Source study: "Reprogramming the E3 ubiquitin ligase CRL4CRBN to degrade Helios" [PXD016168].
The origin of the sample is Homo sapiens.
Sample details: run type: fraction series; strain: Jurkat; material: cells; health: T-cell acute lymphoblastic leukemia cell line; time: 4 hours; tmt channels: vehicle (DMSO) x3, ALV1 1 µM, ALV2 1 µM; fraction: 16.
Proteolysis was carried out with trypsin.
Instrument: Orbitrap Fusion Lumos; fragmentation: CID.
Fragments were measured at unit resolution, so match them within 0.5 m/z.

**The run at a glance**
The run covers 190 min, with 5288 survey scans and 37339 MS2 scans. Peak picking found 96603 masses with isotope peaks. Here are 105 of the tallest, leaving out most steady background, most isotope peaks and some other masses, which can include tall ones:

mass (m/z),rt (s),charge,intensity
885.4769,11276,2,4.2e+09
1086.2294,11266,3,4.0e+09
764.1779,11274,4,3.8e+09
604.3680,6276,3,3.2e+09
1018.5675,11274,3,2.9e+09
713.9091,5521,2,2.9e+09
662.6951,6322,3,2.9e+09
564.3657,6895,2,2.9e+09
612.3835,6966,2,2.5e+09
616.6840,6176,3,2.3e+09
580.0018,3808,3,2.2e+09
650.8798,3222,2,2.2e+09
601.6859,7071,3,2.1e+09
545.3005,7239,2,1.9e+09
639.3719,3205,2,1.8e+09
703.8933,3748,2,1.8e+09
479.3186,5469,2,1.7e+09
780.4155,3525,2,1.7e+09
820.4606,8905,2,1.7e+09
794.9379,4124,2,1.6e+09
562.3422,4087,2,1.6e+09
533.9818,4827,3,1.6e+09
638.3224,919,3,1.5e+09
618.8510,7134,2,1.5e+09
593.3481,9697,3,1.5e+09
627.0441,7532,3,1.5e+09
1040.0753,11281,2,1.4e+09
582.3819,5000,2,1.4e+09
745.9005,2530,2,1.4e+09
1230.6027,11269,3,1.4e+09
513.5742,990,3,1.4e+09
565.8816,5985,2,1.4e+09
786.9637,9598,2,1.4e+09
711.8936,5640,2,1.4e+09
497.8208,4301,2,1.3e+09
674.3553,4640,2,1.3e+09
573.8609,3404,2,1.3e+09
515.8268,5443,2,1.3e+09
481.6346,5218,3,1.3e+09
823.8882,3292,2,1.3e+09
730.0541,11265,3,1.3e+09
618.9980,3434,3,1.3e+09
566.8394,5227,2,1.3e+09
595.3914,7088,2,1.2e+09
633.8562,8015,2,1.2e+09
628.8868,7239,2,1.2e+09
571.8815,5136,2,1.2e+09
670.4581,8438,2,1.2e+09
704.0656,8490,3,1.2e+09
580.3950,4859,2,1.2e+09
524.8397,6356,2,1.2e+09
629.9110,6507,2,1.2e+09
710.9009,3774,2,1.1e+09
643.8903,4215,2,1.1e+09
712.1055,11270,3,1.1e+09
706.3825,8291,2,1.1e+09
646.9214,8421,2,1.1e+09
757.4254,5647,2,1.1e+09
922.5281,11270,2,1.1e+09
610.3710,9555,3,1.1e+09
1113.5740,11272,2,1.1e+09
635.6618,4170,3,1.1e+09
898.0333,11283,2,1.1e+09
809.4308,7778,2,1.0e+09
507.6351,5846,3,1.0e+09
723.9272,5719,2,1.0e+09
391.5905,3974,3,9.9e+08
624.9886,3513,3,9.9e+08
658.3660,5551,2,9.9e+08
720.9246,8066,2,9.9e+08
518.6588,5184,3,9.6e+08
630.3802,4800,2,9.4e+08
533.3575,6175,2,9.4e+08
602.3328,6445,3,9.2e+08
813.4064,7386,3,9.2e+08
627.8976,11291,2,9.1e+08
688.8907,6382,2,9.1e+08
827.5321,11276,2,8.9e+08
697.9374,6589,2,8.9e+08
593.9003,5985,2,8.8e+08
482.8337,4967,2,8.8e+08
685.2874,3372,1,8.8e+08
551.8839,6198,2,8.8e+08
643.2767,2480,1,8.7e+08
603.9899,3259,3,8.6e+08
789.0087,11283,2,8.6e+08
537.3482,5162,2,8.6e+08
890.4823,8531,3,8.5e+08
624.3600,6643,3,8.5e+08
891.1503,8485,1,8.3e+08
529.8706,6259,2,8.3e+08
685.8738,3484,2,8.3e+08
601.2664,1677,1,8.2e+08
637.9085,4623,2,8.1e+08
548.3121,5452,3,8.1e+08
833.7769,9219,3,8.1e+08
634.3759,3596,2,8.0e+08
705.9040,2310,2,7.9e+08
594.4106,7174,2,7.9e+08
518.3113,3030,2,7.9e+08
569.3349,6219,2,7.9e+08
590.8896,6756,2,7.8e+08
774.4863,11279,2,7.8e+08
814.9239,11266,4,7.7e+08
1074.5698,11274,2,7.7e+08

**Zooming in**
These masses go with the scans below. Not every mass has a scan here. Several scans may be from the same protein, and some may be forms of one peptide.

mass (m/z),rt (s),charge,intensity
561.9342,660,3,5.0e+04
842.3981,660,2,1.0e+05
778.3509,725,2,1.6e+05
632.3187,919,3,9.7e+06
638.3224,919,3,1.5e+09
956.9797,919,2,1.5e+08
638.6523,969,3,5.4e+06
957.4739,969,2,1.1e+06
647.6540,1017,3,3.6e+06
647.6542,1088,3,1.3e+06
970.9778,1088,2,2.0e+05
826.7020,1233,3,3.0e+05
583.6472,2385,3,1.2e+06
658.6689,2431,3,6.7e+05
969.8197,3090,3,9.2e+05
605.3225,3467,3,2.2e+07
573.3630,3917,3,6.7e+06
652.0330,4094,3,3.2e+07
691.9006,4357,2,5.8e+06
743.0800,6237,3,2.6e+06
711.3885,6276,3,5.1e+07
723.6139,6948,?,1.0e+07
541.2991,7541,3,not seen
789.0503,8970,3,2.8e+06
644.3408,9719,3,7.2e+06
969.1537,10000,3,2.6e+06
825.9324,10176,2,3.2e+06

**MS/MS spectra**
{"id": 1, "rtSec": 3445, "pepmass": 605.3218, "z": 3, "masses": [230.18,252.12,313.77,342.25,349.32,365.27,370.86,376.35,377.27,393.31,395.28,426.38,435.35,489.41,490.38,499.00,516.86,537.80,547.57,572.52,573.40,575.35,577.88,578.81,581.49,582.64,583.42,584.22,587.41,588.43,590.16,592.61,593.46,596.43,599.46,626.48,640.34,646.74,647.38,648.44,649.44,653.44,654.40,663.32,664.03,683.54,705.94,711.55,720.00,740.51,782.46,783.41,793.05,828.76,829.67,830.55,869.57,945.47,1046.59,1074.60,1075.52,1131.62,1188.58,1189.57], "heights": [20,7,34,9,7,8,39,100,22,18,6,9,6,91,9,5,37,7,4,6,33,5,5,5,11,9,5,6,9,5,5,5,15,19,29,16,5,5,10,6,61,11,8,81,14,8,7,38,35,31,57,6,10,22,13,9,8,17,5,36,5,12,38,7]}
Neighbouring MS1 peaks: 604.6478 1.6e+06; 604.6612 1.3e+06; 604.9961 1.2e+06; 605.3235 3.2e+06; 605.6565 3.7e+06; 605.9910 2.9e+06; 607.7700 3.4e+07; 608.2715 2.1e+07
Peak assignments: 376.35 [y1], 489.41 [y2], 626.48 [y3], 313.77 [y3^2], 683.54 [y4], 342.25 [y4^2], 740.51 [y5], 370.86 [y5^2], 869.57 [y6], 435.35 [y6^2], 516.86 [y7^2], 581.49 [y8^2], 711.55 [y10^2], 393.31 [b1], 653.44 [b3], 782.46 [b4], 945.47 [b5], 1074.60 [b6], 537.80 [b6^2], 1131.62 [b7], 1188.58 [b8], 720.00 [b10^2], 426.38 [y6-H2O^2], 572.52 [y8-H2O^2], 365.27 [a1], 663.32 [b9^2 or y9^2], 599.46 [precursor-H2O^3], 377.27 [y1 iso1], 783.41 [b4 iso1], 1075.52 [b6 iso1], 1189.57 [b8 iso1]
Interpretation: [TMT6plex]-YPYEYEGGHIK[TMT6plex] (confidence 99%)
From: M-phase inducer phosphatase 2 (CDC25B, P30305) (or a close relative)

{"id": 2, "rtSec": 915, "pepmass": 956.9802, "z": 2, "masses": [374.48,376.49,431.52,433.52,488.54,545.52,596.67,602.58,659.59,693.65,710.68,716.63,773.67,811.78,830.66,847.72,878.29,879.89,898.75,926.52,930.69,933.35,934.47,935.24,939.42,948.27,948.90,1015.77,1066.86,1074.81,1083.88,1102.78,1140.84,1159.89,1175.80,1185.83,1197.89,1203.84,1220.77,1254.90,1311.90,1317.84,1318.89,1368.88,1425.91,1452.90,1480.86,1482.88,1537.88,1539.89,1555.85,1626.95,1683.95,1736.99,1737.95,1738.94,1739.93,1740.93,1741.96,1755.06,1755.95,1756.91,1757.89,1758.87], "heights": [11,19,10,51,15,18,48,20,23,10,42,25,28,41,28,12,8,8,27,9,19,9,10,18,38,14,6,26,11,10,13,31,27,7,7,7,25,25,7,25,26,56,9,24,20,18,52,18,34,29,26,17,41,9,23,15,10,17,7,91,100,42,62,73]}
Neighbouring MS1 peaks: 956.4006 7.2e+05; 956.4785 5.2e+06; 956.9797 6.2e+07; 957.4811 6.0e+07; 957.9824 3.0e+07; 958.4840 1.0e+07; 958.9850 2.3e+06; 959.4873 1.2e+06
Peak assignments: 376.49 [y1], 433.52 [y2], 596.67 [y3], 710.68 [y4], 811.78 [y5], 898.75 [y6], 1083.88 [y8], 1140.84 [y9], 1197.89 [y10], 1254.90 [y11], 1311.90 [y12], 1368.88 [y13], 1425.91 [y14], 1482.88 [y15], 1539.89 [y16], 1626.95 [y17], 374.48 [b2], 431.52 [b3], 488.54 [b4], 545.52 [b5], 602.58 [b6], 659.59 [b7], 716.63 [b8], 773.67 [b9], 830.66 [b10], 1015.77 [b12], 1102.78 [b13], 1203.84 [b14], 1317.84 [b15], 1480.86 [b16], 1537.88 [b17], 693.65 [y4-NH3], 1066.86 [y8-NH3], 1185.83 [b14-H2O], 930.69 [a11], 1074.81 [a13], 1175.80 [a14], 1452.90 [a16], 948.27 [precursor-H2O^2], 1318.89 [b15 iso1]
Interpretation: [TMT6plex]-GSGGGGGGGGQGSTNYGK[TMT6plex] (confidence 99%)
From: Isoform 3 of Heterogeneous nuclear ribonucleoprotein A/B (HNRNPAB, Q99729-3)

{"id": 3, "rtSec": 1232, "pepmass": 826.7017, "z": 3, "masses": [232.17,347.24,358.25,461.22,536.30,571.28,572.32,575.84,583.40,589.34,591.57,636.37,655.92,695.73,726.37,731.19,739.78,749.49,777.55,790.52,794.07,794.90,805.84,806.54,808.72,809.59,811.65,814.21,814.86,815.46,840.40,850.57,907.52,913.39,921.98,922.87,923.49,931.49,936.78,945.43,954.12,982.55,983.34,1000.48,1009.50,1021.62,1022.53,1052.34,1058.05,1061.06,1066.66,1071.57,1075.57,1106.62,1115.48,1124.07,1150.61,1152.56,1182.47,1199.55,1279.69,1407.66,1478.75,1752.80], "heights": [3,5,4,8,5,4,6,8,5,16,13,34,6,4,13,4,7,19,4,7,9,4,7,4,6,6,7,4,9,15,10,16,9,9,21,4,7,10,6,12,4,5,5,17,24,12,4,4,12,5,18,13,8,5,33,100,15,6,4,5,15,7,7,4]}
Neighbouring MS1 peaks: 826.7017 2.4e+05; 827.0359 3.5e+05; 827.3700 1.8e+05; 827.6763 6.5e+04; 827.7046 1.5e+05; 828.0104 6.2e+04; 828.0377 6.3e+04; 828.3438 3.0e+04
Peak assignments: 232.17 [y2], 347.24 [y3], 461.22 [y4], 589.34 [y5], 726.37 [y6], 840.40 [y7], 1000.48 [y8], 1071.57 [y9], 536.30 [y9^2], 1199.55 [y10], 814.86 [y14^2], 921.98 [y16^2], 1061.06 [y18^2], 358.25 [b1], 636.37 [b3], 749.49 [b4], 850.57 [b5], 907.52 [b6], 1021.62 [b7], 1150.61 [b8], 1279.69 [b9], 1407.66 [b10], 1478.75 [b11], 1752.80 [b13], 945.43 [b14^2], 1009.50 [b15^2], 1066.66 [b16^2], 1124.07 [b17^2], 1152.56 [b18^2], 572.32 [y5-NH3], 982.55 [y8-H2O], 655.92 [y11-H2O^2], 777.55 [y13-H2O^2], 913.39 [y16-NH3^2 or y16-H2O^2], 1022.53 [b7 iso1]
Interpretation: [TMT6plex]-QYDLTGNEEQAC[Carbamidomethyl]NHQNN[Deamidated]GR (confidence 98%)
From: DnaJ homolog subfamily B member 14 (DNAJB14, Q8TBM8)

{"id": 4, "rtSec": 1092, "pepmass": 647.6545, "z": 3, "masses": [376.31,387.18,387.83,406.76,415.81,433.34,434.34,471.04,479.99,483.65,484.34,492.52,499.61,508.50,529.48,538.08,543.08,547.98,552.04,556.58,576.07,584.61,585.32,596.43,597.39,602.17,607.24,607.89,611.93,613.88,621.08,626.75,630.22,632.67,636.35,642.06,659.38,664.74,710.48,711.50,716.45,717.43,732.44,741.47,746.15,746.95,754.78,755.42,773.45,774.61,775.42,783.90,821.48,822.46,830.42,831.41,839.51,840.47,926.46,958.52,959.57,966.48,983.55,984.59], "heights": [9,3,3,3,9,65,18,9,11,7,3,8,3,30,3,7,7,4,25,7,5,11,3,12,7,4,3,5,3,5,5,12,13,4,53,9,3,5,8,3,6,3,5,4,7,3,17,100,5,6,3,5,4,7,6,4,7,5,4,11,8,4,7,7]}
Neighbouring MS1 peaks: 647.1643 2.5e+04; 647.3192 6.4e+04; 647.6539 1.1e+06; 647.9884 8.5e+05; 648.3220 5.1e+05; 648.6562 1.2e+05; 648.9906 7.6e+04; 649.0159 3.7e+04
Compared with scan 2, this peptide measures about 28.00 Da heavier. The peaks in common include scan 2's b7, b8, b9, b10, y1, y2, y3 and y4. Moved by the same mass: that scan's y5 to 839.51, y6 to 926.46.
Peak assignments: 376.31 [y1], 433.34 [y2], 596.43 [y3], 710.48 [y4], 839.51 [y5], 926.46 [y6], 983.55 [y7], 584.61 [y9^2], 659.38 [b7], 716.45 [b8], 773.45 [b9], 830.42 [b10], 415.81 [b10^2], 958.52 [b11], 479.99 [b11^2], 508.50 [b12^2], 552.04 [b13^2], 754.78 [b16^2], 821.48 [y5-H2O], 822.46 [y5-NH3], 966.48 [y7-NH3], 471.04 [b11-H2O^2], 434.34 [y2 iso1], 711.50 [y4 iso1], 717.43 [b8 iso1], 831.41 [b10 iso1], 959.57 [b11 iso1]
Interpretation: [TMT6plex]-GSGGGGGGGGQGST[Formyl]NYGK[TMT6plex] (confidence 85%)
From: Isoform 3 of Heterogeneous nuclear ribonucleoprotein A/B (HNRNPAB, Q99729-3)

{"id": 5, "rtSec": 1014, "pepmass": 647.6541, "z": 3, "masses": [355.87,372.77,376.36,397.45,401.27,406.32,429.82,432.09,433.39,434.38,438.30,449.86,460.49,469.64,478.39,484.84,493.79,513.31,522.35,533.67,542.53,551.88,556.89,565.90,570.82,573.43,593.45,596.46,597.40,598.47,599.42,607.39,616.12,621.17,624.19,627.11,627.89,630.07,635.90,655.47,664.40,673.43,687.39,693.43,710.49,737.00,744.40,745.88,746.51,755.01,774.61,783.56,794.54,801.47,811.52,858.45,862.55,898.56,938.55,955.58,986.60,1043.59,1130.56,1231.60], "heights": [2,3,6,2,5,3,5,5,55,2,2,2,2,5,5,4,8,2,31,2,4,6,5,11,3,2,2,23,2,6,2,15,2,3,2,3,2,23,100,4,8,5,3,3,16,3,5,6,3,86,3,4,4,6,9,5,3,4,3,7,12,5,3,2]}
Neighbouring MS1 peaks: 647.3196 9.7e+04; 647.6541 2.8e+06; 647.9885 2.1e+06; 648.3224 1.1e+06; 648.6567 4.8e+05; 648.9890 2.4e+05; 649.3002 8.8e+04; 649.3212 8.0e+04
The same precursor as scan 4. A modification may sit on another residue here, which would move the fragments between the two sites. The peaks in common include scan 4's b16^2, y1, y2, y3 and y4.
Peak assignments: 376.36 [y1], 433.39 [y2], 596.46 [y3], 710.49 [y4], 811.52 [y5], 406.32 [y5^2], 898.56 [y6], 955.58 [y7], 478.39 [y7^2], 570.82 [y9^2], 573.43 [b5], 687.39 [b7], 744.40 [b8], 801.47 [b9], 401.27 [b9^2], 858.45 [b10], 429.82 [b10^2], 986.60 [b11], 493.79 [b11^2], 1043.59 [b12], 522.35 [b12^2], 1130.56 [b13], 565.90 [b13^2], 1231.60 [b14], 673.43 [b15^2], 755.01 [b16^2], 693.43 [y4-NH3], 794.54 [y5-NH3], 938.55 [y7-NH3], 484.84 [b11-H2O^2], 607.39 [b14-H2O^2], 664.40 [b15-H2O^2], 434.38 [y2 iso1], 597.40 [y3 iso1]
Interpretation: [TMT6plex]-GS[Formyl]GGGGGGGGQGSTNYGK[TMT6plex] (confidence 80%)
From: Isoform 3 of Heterogeneous nuclear ribonucleoprotein A/B (HNRNPAB, Q99729-3), if the peptide is right

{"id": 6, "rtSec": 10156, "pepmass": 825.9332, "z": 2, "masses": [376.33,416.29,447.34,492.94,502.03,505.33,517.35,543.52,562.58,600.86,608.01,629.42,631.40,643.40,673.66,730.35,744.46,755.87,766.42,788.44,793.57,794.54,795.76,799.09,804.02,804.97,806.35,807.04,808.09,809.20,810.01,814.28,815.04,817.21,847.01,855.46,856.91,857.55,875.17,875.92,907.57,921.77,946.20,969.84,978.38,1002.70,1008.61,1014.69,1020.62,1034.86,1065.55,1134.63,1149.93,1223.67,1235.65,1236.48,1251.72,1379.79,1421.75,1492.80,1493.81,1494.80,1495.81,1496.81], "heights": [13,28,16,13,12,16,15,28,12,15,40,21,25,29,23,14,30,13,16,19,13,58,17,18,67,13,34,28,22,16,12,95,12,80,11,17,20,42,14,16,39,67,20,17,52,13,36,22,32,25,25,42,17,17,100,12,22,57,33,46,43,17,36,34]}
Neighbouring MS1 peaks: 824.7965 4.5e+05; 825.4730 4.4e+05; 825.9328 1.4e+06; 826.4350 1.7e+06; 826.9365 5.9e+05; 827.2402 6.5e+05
Peak assignments: 643.40 [y5], 744.46 [y6], 857.55 [y7], 1020.62 [y8], 1134.63 [y9], 1235.65 [y10], 416.29 [b1], 517.35 [b2], 631.40 [b3], 794.54 [b4], 907.57 [b5], 1008.61 [b6], 1065.55 [b7], 1251.72 [b8], 1379.79 [b9], 502.03 [y8-H2O^2], 766.42 [a4], 1223.67 [a8], 817.21 [precursor-H2O^2], 1236.48 [y10 iso1]
Interpretation: [TMT6plex]-WTNYLTGWQPR (confidence 99%)
From: Pleckstrin homology domain-containing family A member 3 (PLEKHA3, Q9HB20)

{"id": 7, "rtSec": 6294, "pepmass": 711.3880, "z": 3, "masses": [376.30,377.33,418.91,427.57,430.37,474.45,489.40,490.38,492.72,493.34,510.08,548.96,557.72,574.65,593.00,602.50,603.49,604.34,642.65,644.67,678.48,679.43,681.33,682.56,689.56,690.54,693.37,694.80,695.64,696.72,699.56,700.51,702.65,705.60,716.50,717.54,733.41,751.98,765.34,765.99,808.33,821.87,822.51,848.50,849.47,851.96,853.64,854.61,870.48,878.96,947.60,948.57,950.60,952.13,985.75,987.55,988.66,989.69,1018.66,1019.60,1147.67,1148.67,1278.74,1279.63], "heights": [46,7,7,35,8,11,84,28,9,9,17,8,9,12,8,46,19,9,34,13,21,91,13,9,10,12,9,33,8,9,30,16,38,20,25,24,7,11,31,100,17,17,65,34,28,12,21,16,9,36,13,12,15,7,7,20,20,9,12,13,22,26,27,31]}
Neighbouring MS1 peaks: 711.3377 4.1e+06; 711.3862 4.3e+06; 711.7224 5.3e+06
Peak assignments: 376.30 [y1], 489.40 [y2], 602.50 [y3], 716.50 [y4], 853.64 [y5], 427.57 [y5^2], 557.72 [y7^2], 593.00 [y8^2], 642.65 [y9^2], 808.33 [y12^2], 430.37 [b2], 733.41 [b5], 848.50 [b6], 947.60 [b7], 474.45 [b7^2], 1018.66 [b8], 1147.67 [b9], 574.65 [b9^2], 1278.74 [b10], 765.34 [b12^2], 821.87 [b13^2], 510.08 [b8^2 or y11^3], 377.33 [y1 iso1], 490.38 [y2 iso1], 603.49 [y3 iso1]
Interpretation: [TMT6plex]-TVSSEDVAEMHNILK[TMT6plex] selected as M+1 (confidence 90%); alternatively [TMT6plex]-M[Oxidation]QTENLGVVYYVNK[TMT6plex] (confidence 5%)
Another sequence also explains some of the peaks.
From: Phosphatidylinositol 5-phosphate 4-kinase type-2 beta (PIP4K2B, P78356)

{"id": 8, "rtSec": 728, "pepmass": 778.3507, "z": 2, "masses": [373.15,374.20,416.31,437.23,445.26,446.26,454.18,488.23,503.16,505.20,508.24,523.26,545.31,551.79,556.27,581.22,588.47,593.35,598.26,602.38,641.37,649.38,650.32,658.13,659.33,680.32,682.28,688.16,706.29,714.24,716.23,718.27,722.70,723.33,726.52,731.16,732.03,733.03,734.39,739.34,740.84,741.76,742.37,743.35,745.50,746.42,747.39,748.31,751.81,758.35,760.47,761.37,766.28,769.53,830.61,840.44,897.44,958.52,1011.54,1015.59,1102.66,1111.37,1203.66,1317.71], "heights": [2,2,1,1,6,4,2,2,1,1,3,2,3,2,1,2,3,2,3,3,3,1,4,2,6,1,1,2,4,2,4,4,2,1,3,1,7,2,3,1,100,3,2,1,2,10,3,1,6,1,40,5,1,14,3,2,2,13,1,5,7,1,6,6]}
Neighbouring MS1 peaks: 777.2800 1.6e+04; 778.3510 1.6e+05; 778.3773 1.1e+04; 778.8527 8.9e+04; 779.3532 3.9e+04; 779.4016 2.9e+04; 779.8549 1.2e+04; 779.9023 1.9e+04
Against scan 2, the neutral mass is about 357.26 Da lighter. Recurring here: scan 2's b5, b6, b7, b10, b12, b13, b14 and b15. Shifted by that mass: scan 2's y8 to 726.52 (y7 here), y11 to 897.44 (y10 here).
Peak assignments: 598.26 [y6], 726.52 [y7], 897.44 [y10], 374.20 [b2], 545.31 [b5], 602.38 [b6], 659.33 [b7], 830.61 [b10], 958.52 [b11], 1015.59 [b12], 1102.66 [b13], 1203.66 [b14], 1317.71 [b15], 523.26 [y5-H2O], 641.37 [b7-H2O], 745.50 [a9], 769.53 [precursor-H2O^2]
Interpretation: [TMT6plex]-GSGGGGGGGGQGSTNYG (confidence 99%)
From: Isoform 3 of Heterogeneous nuclear ribonucleoprotein A/B (HNRNPAB, Q99729-3)

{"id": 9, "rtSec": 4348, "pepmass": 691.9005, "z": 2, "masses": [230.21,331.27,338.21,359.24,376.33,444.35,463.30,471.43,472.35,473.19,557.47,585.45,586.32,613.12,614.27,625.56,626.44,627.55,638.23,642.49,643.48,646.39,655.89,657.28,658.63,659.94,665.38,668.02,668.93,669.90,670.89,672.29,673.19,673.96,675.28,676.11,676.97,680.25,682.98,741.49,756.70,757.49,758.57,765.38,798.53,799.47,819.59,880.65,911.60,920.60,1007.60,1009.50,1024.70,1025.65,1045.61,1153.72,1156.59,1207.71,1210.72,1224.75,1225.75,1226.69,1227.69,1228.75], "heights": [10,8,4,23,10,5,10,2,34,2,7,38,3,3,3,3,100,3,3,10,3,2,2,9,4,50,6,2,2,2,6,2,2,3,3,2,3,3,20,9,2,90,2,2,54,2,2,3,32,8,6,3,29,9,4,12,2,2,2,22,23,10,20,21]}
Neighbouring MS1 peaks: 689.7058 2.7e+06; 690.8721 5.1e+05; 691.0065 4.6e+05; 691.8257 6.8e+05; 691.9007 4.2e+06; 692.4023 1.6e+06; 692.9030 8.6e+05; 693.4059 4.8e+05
Peak assignments: 376.33 [y1], 463.30 [y2], 626.44 [y3], 741.49 [y4], 798.53 [y5], 911.60 [y6], 1024.70 [y7], 359.24 [b1], 472.35 [b2], 585.45 [b3], 642.49 [b4], 757.49 [b5], 920.60 [b6], 331.27 [a1], 444.35 [a2], 557.47 [a3], 682.98 [precursor-H2O^2], 473.19 [b2 iso1], 586.32 [b3 iso1], 627.55 [y3 iso1], 643.48 [b4 iso1], 758.57 [b5 iso1], 799.47 [y5 iso1], 1025.65 [y7 iso1]
Interpretation: [TMT6plex]-ELIGDYSK[TMT6plex] (confidence 99%)
From: M-phase inducer phosphatase 2 (CDC25B, P30305)

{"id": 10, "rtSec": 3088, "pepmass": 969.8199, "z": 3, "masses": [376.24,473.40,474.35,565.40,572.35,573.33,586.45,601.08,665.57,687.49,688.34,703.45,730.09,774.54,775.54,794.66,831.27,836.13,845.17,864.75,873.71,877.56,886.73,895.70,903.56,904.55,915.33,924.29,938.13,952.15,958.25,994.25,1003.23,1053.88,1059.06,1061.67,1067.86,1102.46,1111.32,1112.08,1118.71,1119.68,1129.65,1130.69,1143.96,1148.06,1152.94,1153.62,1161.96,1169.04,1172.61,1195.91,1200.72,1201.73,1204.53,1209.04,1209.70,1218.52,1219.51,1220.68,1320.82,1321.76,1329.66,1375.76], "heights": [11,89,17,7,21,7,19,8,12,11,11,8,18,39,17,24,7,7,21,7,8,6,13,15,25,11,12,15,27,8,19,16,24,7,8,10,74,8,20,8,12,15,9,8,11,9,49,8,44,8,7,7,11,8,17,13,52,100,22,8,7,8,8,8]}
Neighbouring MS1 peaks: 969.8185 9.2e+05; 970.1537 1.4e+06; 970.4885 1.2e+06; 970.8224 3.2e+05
Peak assignments: 376.24 [y1], 473.40 [y2], 586.45 [y3], 687.49 [y4], 774.54 [y5], 903.56 [y6], 1061.67 [y8], 1118.71 [y9], 1320.82 [y11], 1169.04 [y20^2], 572.35 [b3], 1129.65 [b8], 565.40 [b8^2], 1200.72 [b9], 601.08 [b9^2], 1329.66 [b10], 665.57 [b10^2], 730.09 [b11^2], 794.66 [b12^2], 845.17 [b13^2], 895.70 [b14^2], 924.29 [b15^2], 1003.23 [b17^2], 1067.86 [b18^2], 1161.96 [b20^2], 1218.52 [b21^2], 836.13 [b13-H2O^2], 1209.04 [b21-H2O^2], 1172.61 [a9], 1111.32 [b19^2 or y19^2], 1152.94 [b20-H2O^2 or b20-NH3^2], 474.35 [y2 iso1], 573.33 [b3 iso1], 775.54 [y5 iso1], 904.55 [y6 iso1]
Interpretation: [TMT6plex]-RADNC[Carbamidomethyl]SPVAEEETTGSAESTLPK[TMT6plex] (confidence 99%)
From: Protein TANC1 (TANC1, Q9C0D5)

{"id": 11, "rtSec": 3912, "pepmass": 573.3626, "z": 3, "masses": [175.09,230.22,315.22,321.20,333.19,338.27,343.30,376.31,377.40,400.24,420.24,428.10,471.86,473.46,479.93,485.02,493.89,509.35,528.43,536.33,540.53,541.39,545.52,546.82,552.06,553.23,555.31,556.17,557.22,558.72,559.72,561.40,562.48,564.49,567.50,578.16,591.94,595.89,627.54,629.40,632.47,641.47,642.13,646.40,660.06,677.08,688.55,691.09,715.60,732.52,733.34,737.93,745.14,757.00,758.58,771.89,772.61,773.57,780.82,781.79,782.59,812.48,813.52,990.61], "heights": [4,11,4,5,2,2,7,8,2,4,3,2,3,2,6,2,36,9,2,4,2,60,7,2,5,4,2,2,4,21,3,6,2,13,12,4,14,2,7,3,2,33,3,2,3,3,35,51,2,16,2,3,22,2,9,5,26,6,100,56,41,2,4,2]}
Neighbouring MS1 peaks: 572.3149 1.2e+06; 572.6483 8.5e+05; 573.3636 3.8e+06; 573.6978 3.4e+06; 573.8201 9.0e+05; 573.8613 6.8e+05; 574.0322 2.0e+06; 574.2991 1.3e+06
Peak assignments: 175.09 [y1], 338.27 [y2], 536.33 [y4], 732.52 [y6], 545.52 [y7^2], 595.89 [y8^2], 660.06 [y9^2], 688.55 [y10^2], 343.30 [b1], 400.24 [b2], 528.43 [b3], 629.40 [b4], 493.89 [b5^2], 591.94 [b7^2], 641.47 [b8^2], 691.09 [b9^2], 772.61 [b10^2], 321.20 [y2-NH3], 420.24 [y3-NH3], 567.50 [precursor-H2O^3], 733.34 [y6 iso1]
Interpretation: [TMT6plex]-IGQTK[TMT6plex]PVVVYR (confidence 99%)
From: Lymphoid-specific helicase (HELLS, Q9NRZ9)

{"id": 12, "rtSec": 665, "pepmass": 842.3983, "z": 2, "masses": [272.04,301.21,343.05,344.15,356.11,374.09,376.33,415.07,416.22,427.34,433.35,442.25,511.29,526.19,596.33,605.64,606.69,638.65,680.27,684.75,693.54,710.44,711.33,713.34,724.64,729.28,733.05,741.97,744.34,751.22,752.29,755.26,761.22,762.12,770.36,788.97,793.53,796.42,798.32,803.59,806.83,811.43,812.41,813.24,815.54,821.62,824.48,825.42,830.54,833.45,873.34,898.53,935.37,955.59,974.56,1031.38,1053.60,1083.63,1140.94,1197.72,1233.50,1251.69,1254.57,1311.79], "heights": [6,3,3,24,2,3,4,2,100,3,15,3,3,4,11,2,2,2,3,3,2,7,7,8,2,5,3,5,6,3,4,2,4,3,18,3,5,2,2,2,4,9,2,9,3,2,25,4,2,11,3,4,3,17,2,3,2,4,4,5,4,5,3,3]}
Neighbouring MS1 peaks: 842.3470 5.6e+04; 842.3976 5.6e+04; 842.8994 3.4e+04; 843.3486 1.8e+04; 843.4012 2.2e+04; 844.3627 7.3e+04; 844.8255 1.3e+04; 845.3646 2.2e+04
Relative to scan 2, this peptide measures about 229.16 Da lighter. Shared peaks include scan 2's y3, y4, y5, y6, y8, y10, y11 and y12. Moved by the same mass: that scan's b13 to 873.34, b14 to 974.56, b16 to 1251.69.
Peak assignments: 376.33 [y1], 433.35 [y2], 596.33 [y3], 710.44 [y4], 811.43 [y5], 898.53 [y6], 955.59 [y7], 1083.63 [y8], 1197.72 [y10], 1254.57 [y11], 1311.79 [y12], 713.34 [y14^2], 741.97 [y15^2], 770.36 [y16^2], 729.28 [b11], 873.34 [b13], 974.56 [b14], 1251.69 [b16], 416.22 [y2-NH3], 793.53 [y5-H2O], 526.19 [b9-H2O], 1233.50 [b16-H2O], 833.45 [precursor-H2O^2], 812.41 [y5 iso1]
Interpretation: GSGGGGGGGGQGSTNYGK[TMT6plex] (confidence 99%)
From: Isoform 3 of Heterogeneous nuclear ribonucleoprotein A/B (HNRNPAB, Q99729-3)

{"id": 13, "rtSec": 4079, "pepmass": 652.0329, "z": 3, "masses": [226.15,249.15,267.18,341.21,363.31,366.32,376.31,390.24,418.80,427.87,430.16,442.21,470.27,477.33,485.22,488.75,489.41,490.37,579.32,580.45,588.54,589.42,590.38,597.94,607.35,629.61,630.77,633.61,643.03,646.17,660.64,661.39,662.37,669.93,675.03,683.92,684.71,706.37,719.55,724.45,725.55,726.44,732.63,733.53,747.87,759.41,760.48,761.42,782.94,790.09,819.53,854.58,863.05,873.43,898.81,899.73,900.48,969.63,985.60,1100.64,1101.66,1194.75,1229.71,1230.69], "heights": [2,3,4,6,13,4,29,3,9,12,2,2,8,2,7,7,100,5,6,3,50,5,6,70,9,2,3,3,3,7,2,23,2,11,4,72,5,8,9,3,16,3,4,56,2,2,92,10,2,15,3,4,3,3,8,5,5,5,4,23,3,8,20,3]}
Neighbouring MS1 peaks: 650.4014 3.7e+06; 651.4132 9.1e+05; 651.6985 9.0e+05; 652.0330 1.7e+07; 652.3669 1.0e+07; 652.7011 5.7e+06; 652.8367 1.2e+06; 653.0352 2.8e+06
Peak assignments: 376.31 [y1], 489.41 [y2], 588.54 [y3], 725.55 [y4], 363.31 [y4^2], 854.58 [y5], 427.87 [y5^2], 969.63 [y6], 1194.75 [y8], 597.94 [y8^2], 782.94 [y12^2], 390.24 [b1], 477.33 [b2], 590.38 [b3], 661.39 [b4], 760.48 [b5], 985.60 [b7], 1100.64 [b8], 1229.71 [b9], 683.92 [b10^2], 733.53 [b11^2], 790.09 [b12^2], 724.45 [b11-H2O^2], 490.37 [y2 iso1], 589.42 [y3 iso1], 662.37 [b4 iso1], 726.44 [y4 iso1], 761.42 [b5 iso1], 1101.66 [b8 iso1], 1230.69 [b9 iso1]
Interpretation: [TMT6plex]-C[Carbamidomethyl]SLAVPQDEHVIK[TMT6plex] (confidence 99%)
From: Zinc finger CCCH domain-containing protein 7A (ZC3H7A, Q8IWR0)

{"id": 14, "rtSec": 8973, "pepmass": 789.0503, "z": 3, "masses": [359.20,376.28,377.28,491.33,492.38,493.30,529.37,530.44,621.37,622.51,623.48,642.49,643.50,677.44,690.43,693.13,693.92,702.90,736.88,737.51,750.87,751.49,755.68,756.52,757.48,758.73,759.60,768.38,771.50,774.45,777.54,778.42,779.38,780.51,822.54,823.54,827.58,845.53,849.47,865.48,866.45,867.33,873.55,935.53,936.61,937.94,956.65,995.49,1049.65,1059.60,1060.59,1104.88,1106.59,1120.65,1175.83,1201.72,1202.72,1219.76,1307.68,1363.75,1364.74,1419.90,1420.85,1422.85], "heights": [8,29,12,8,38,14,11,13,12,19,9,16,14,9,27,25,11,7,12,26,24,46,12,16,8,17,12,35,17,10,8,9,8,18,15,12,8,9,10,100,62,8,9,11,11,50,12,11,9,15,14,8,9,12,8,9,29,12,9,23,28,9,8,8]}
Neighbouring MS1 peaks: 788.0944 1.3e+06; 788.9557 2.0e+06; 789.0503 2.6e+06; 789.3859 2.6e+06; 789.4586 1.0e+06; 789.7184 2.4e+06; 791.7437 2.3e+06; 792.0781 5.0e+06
Peak assignments: 493.30 [y4], 621.37 [y6], 768.38 [y7], 865.48 [y8], 1059.60 [y10], 530.44 [y10^2], 937.94 [y18^2], 491.33 [b2], 849.47 [b5], 1106.59 [b8], 1363.75 [b11], 774.45 [b4-H2O], 1175.83 [b9-H2O], 866.45 [y8 iso1]
Interpretation: [TMT6plex]-FNN[Deamidated]WGGSLSLGHPFGATGC[Carbamidomethyl]R (confidence 55%); alternatively [TMT6plex]-FN[Deamidated]NWGGSLSLGHPFGATGC[Carbamidomethyl]R (confidence 40%)
Same sequence; the site is what is uncertain.
From: Trifunctional enzyme subunit beta, mitochondrial (HADHB, P55084)

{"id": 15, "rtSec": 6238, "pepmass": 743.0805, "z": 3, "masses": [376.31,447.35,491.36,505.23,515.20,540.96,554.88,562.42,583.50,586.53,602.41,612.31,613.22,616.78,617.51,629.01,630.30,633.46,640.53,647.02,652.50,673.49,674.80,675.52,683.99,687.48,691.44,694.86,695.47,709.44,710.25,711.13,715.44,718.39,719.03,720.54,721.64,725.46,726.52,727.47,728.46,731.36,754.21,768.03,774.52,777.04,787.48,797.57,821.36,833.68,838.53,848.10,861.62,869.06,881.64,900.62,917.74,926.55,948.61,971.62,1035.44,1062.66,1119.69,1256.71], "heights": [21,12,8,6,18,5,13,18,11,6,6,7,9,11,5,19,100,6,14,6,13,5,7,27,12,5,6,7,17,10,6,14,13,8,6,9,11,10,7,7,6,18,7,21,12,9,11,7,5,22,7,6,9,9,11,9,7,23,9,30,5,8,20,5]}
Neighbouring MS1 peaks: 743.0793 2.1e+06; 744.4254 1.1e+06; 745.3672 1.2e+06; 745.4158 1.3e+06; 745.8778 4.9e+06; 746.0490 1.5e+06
Peak assignments: 376.31 [y1], 491.36 [y2], 562.42 [y3], 675.52 [y4], 774.52 [y5], 861.62 [y6], 948.61 [y7], 1062.66 [y8], 1119.69 [y9], 1256.71 [y10], 629.01 [y10^2], 602.41 [b4], 673.49 [b5], 787.48 [b6], 900.62 [b7], 971.62 [b8], 554.88 [b9^2], 583.50 [b10^2], 640.53 [b11^2], 683.99 [b12^2], 777.04 [b14^2], 833.68 [b15^2], 869.06 [b16^2], 718.39 [b13-H2O^2], 768.03 [b14-H2O^2], 926.55 [b17^2 or y16-H2O^2]
Interpretation: [TMT6plex]-AGPFANIAHGNSSVLADK[TMT6plex] (confidence 99%)
From: Monofunctional C1-tetrahydrofolate synthase, mitochondrial (MTHFD1L, Q6UB35)

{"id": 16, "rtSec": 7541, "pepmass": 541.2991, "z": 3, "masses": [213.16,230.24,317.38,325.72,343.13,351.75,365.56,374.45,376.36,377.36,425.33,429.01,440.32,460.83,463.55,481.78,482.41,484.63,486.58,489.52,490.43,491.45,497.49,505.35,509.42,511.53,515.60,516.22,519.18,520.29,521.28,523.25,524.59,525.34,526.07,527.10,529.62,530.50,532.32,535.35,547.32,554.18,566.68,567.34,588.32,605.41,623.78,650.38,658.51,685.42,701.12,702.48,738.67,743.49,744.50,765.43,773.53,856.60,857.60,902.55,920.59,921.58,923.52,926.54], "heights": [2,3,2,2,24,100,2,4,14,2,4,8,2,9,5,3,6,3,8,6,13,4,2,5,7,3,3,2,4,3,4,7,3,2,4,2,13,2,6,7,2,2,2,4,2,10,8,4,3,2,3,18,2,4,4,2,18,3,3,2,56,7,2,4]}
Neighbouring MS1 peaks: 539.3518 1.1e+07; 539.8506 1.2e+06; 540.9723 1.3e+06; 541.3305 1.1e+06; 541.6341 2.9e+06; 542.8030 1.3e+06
Peak assignments: 376.36 [y1], 490.43 [y2], 605.41 [y3], 702.48 [y4], 351.75 [y4^2], 425.33 [y5^2], 658.51 [b4], 773.53 [b5], 920.59 [b6], 460.83 [b6^2], 623.78 [b9^2], 685.42 [y4-NH3], 377.36 [y1 iso1], 491.45 [y2 iso1], 921.58 [b6 iso1]
Interpretation: [TMT6plex]-LSLDDFPDNK[TMT6plex] (confidence 99%)
From: Protein TANC1 (TANC1, Q9C0D5)

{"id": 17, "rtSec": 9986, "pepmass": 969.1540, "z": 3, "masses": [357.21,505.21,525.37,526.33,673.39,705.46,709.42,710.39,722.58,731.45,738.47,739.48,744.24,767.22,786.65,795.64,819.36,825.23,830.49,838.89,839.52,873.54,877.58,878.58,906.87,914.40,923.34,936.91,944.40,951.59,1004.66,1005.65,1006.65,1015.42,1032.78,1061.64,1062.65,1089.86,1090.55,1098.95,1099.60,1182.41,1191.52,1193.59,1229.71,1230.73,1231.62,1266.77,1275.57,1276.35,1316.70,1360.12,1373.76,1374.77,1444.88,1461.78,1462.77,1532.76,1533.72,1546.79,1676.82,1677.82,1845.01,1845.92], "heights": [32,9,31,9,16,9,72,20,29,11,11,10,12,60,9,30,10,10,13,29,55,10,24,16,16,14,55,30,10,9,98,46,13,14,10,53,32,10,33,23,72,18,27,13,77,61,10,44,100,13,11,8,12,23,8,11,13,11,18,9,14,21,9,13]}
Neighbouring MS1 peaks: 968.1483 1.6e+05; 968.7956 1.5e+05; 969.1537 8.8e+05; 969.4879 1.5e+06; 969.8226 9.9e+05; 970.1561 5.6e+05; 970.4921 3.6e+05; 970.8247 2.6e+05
Peak assignments: 357.21 [y4], 525.37 [y6], 709.42 [y8], 877.58 [y10], 1061.64 [y12], 1229.71 [y14], 1316.70 [y15], 1373.76 [y16], 1444.88 [y17], 505.21 [b3], 1004.66 [b8], 1461.78 [b12], 731.45 [b12^2], 1532.76 [b13], 795.64 [b14^2], 1676.82 [b15], 838.89 [b15^2], 1845.01 [b17], 923.34 [b17^2], 1015.42 [b19^2], 1098.95 [b21^2], 1191.52 [b23^2], 1275.57 [b25^2], 873.54 [b7-H2O], 786.65 [b14-H2O^2], 1182.41 [b23-H2O^2], 526.33 [y6 iso1], 710.39 [y8 iso1], 878.58 [y10 iso1], 1005.65 [b8 iso1], 1062.65 [y12 iso1], 1230.73 [y14 iso1], 1462.77 [b12 iso1], 1845.92 [b17 iso1]
Interpretation: [TMT6plex]-STSPSDSLPC[Carbamidomethyl]SLAGSPAPSPAPSPAPAGL (confidence 90%)
From: Krueppel-like factor 16 (KLF16, Q9BXK1)

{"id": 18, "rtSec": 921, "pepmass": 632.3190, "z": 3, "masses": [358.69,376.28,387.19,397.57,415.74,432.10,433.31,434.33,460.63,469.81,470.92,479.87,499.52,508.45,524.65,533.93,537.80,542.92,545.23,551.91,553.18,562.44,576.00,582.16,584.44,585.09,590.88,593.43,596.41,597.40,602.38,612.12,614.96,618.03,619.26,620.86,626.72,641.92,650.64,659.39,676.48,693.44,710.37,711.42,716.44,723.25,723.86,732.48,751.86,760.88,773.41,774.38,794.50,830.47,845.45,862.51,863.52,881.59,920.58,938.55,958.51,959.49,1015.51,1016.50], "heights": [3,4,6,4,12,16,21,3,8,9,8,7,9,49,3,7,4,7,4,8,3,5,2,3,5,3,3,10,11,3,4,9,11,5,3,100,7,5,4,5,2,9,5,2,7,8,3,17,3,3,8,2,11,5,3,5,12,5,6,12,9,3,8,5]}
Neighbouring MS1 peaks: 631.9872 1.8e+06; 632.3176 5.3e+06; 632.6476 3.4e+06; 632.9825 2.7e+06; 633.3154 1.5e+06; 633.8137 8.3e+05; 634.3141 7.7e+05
Peak assignments: 376.28 [y1], 433.31 [y2], 596.41 [y3], 710.37 [y4], 545.23 [b5], 602.38 [b6], 659.39 [b7], 716.44 [b8], 773.41 [b9], 387.19 [b9^2], 830.47 [b10], 415.74 [b10^2], 958.51 [b11], 1015.51 [b12], 508.45 [b12^2], 593.43 [b14^2], 693.44 [y4-NH3], 794.50 [y5-NH3], 862.51 [y6-H2O], 863.52 [y6-NH3], 499.52 [b12-H2O^2], 434.33 [y2 iso1], 597.40 [y3 iso1], 711.42 [y4 iso1], 774.38 [b9 iso1], 959.49 [b11 iso1], 1016.50 [b12 iso1]
Interpretation: [TMT6plex]-GSGGGGGGGGQGS[Dehydrated]TNYGK[TMT6plex] (confidence 45%); alternatively [TMT6plex]-GSGGGGGGGGQGST[Dehydrated]NYGK[TMT6plex] (confidence 40%)
Same sequence; the site is what is uncertain.
From: Isoform 3 of Heterogeneous nuclear ribonucleoprotein A/B (HNRNPAB, Q99729-3)

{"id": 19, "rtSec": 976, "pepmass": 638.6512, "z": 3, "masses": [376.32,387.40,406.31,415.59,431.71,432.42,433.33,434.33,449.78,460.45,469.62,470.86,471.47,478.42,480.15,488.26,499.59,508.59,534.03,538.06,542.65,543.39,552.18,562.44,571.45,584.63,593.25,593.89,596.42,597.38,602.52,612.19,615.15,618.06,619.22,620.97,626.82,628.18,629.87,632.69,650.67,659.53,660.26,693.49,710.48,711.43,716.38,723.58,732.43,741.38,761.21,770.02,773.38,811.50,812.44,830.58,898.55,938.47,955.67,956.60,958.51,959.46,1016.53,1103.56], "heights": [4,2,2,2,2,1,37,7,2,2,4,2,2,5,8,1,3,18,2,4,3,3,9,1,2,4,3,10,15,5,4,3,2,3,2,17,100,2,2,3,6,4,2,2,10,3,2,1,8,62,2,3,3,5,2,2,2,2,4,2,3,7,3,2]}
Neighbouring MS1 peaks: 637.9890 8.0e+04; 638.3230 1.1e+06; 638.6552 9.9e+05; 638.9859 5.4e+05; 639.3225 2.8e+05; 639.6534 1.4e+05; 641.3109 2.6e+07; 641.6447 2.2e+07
Relative to scan 2, the neutral mass is about 0.99 Da heavier. Recurring here: that scan's b8, b9, b10, y1, y2, y3, y4 and y5.
Peak assignments: 376.32 [y1], 433.33 [y2], 596.42 [y3], 710.48 [y4], 811.50 [y5], 406.31 [y5^2], 449.78 [y6^2], 955.67 [y7], 571.45 [y9^2], 716.38 [b8], 773.38 [b9], 830.58 [b10], 959.46 [b11], 480.15 [b11^2], 1016.53 [b12], 508.59 [b12^2], 1103.56 [b13], 552.18 [b13^2], 741.38 [b16^2], 770.02 [b17^2], 593.89 [b14-H2O^2], 434.33 [y2 iso1], 597.38 [y3 iso1], 711.43 [y4 iso1], 956.60 [y7 iso1]
Interpretation: [TMT6plex]-GSGGGGGGGGQ[Deamidated]GSTNYGK[TMT6plex] (confidence 98%)
From: Isoform 3 of Heterogeneous nuclear ribonucleoprotein A/B (HNRNPAB, Q99729-3)

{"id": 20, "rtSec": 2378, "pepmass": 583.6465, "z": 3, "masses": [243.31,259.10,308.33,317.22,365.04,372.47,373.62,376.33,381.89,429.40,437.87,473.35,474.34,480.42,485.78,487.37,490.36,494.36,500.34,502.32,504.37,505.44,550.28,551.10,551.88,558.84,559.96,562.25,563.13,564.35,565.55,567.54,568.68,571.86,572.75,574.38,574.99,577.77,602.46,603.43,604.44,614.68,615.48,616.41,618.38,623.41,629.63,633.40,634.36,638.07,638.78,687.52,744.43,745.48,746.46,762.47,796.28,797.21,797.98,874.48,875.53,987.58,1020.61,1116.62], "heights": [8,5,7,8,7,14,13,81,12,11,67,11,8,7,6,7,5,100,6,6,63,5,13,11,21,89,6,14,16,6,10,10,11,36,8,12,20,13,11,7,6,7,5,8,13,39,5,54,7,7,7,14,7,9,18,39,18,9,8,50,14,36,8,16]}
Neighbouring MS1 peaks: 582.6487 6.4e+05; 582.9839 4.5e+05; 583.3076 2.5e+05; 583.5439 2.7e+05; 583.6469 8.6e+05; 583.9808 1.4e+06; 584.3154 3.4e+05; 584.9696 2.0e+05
Peak assignments: 376.33 [y1], 504.37 [y2], 633.40 [y3], 317.22 [y3^2], 762.47 [y4], 381.89 [y4^2], 502.32 [y6^2], 490.36 [b2], 618.38 [b3], 746.46 [b4], 874.48 [b5], 437.87 [b5^2], 987.58 [b6], 494.36 [b6^2], 1116.62 [b7], 558.84 [b7^2], 623.41 [b8^2], 687.52 [b9^2], 487.37 [y2-NH3], 616.41 [y3-NH3], 744.43 [y4-H2O], 745.48 [y4-NH3], 577.77 [precursor-H2O^3], 505.44 [y2 iso1], 634.36 [y3 iso1]
Interpretation: [TMT6plex]-MEQQQLEEQK[TMT6plex] (confidence 99%)
From: Lymphoid-specific helicase (HELLS, Q9NRZ9)

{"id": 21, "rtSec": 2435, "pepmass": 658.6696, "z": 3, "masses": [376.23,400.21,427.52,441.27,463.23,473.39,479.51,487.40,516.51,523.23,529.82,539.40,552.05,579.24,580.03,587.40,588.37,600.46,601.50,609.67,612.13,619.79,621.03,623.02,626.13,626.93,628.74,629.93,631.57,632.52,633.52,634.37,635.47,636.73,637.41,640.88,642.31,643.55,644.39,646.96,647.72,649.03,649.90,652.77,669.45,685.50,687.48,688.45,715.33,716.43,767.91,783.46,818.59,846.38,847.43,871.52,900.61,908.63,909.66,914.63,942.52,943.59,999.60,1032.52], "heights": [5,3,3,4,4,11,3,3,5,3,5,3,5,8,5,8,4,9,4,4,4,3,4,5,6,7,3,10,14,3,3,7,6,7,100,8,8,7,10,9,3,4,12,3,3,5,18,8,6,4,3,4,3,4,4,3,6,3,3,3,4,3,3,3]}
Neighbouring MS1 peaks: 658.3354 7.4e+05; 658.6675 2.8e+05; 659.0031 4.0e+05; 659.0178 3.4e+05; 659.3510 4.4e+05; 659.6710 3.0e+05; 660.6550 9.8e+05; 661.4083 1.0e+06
Peak assignments: 587.40 [y4], 715.33 [y5], 846.38 [y6], 400.21 [b2], 487.40 [b3], 600.46 [b4], 871.52 [b7], 942.52 [b8], 999.60 [b9], 629.93 [b11^2], 687.48 [b5 or y12^2], 601.50 [b4 iso1]
Interpretation: [TMT6plex]-GISISPSAGQMQM[Oxidation]QHR selected as M+1 (confidence 95%)
From: Serine/threonine-protein kinase SIK3 (SIK3, Q9Y2K2)

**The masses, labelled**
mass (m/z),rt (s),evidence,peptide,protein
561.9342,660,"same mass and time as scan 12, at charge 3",GSGGGGGGGGQGSTNYGK[TMT6plex],HNRNPAB
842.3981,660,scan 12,GSGGGGGGGGQGSTNYGK[TMT6plex],HNRNPAB
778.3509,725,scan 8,[TMT6plex]-GSGGGGGGGGQGSTNYG,HNRNPAB
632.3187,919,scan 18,[TMT6plex]-GSGGGGGGGGQGS[Dehydrated]TNYGK[TMT6plex] (site uncertain),HNRNPAB
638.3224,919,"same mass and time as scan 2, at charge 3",[TMT6plex]-GSGGGGGGGGQGSTNYGK[TMT6plex],HNRNPAB
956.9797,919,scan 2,[TMT6plex]-GSGGGGGGGGQGSTNYGK[TMT6plex],HNRNPAB
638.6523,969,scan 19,[TMT6plex]-GSGGGGGGGGQ[Deamidated]GSTNYGK[TMT6plex],HNRNPAB
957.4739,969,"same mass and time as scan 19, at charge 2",[TMT6plex]-GSGGGGGGGGQ[Deamidated]GSTNYGK[TMT6plex],HNRNPAB
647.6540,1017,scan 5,[TMT6plex]-GS[Formyl]GGGGGGGGQGSTNYGK[TMT6plex] (uncertain),"HNRNPAB, if the peptide is right"
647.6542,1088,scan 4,[TMT6plex]-GSGGGGGGGGQGST[Formyl]NYGK[TMT6plex],HNRNPAB
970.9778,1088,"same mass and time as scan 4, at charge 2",[TMT6plex]-GSGGGGGGGGQGST[Formyl]NYGK[TMT6plex],HNRNPAB
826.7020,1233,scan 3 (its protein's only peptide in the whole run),[TMT6plex]-QYDLTGNEEQAC[Carbamidomethyl]NHQNN[Deamidated]GR,DNAJB14 (rests on one peptide)
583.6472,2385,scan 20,[TMT6plex]-MEQQQLEEQK[TMT6plex],HELLS
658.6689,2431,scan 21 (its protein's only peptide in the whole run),[TMT6plex]-GISISPSAGQMQM[Oxidation]QHR selected as M+1,SIK3 (rests on one peptide)
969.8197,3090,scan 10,[TMT6plex]-RADNC[Carbamidomethyl]SPVAEEETTGSAESTLPK[TMT6plex],TANC1
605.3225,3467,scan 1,[TMT6plex]-YPYEYEGGHIK[TMT6plex],CDC25B (or a close relative)
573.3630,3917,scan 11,[TMT6plex]-IGQTK[TMT6plex]PVVVYR,HELLS
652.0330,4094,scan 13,[TMT6plex]-C[Carbamidomethyl]SLAVPQDEHVIK[TMT6plex],ZC3H7A
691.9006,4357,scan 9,[TMT6plex]-ELIGDYSK[TMT6plex],CDC25B
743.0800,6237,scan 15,[TMT6plex]-AGPFANIAHGNSSVLADK[TMT6plex],MTHFD1L
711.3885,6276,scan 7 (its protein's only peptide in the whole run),[TMT6plex]-TVSSEDVAEMHNILK[TMT6plex] selected as M+1,PIP4K2B (rests on one peptide)
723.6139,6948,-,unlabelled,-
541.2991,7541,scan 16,[TMT6plex]-LSLDDFPDNK[TMT6plex],TANC1
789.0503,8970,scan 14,[TMT6plex]-FNN[Deamidated]WGGSLSLGHPFGATGC[Carbamidomethyl]R (site uncertain),HADHB
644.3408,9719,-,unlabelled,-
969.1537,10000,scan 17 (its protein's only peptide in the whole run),[TMT6plex]-STSPSDSLPC[Carbamidomethyl]SLAGSPAPSPAPSPAPAGL,KLF16 (rests on one peptide)
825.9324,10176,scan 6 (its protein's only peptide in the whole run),[TMT6plex]-WTNYLTGWQPR,PLEKHA3 (rests on one peptide)

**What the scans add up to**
- Scans 1 and 9: 2 peptides of M-phase inducer phosphatase 2 (CDC25B, P30305). These scans cover residues 391-398 and 442-452 of its 580 residues. 1 of the peptides could also come from a close relative.
- Scans 2, 4, 8, 12, 18 and 19: 2 peptides of Isoform 3 of Heterogeneous nuclear ribonucleoprotein A/B (HNRNPAB, Q99729-3). These scans cover residues 254-271 of its 285 residues. Scan 5 may belong here too.
- Scans 10 and 16: 2 peptides of Protein TANC1 (TANC1, Q9C0D5). These scans cover residues 265-287 and 645-654 of its 1861 residues.
- Scans 11 and 20: 2 peptides of Lymphoid-specific helicase (HELLS, Q9NRZ9). These scans cover residues 86-95 and 711-721 of its 838 residues.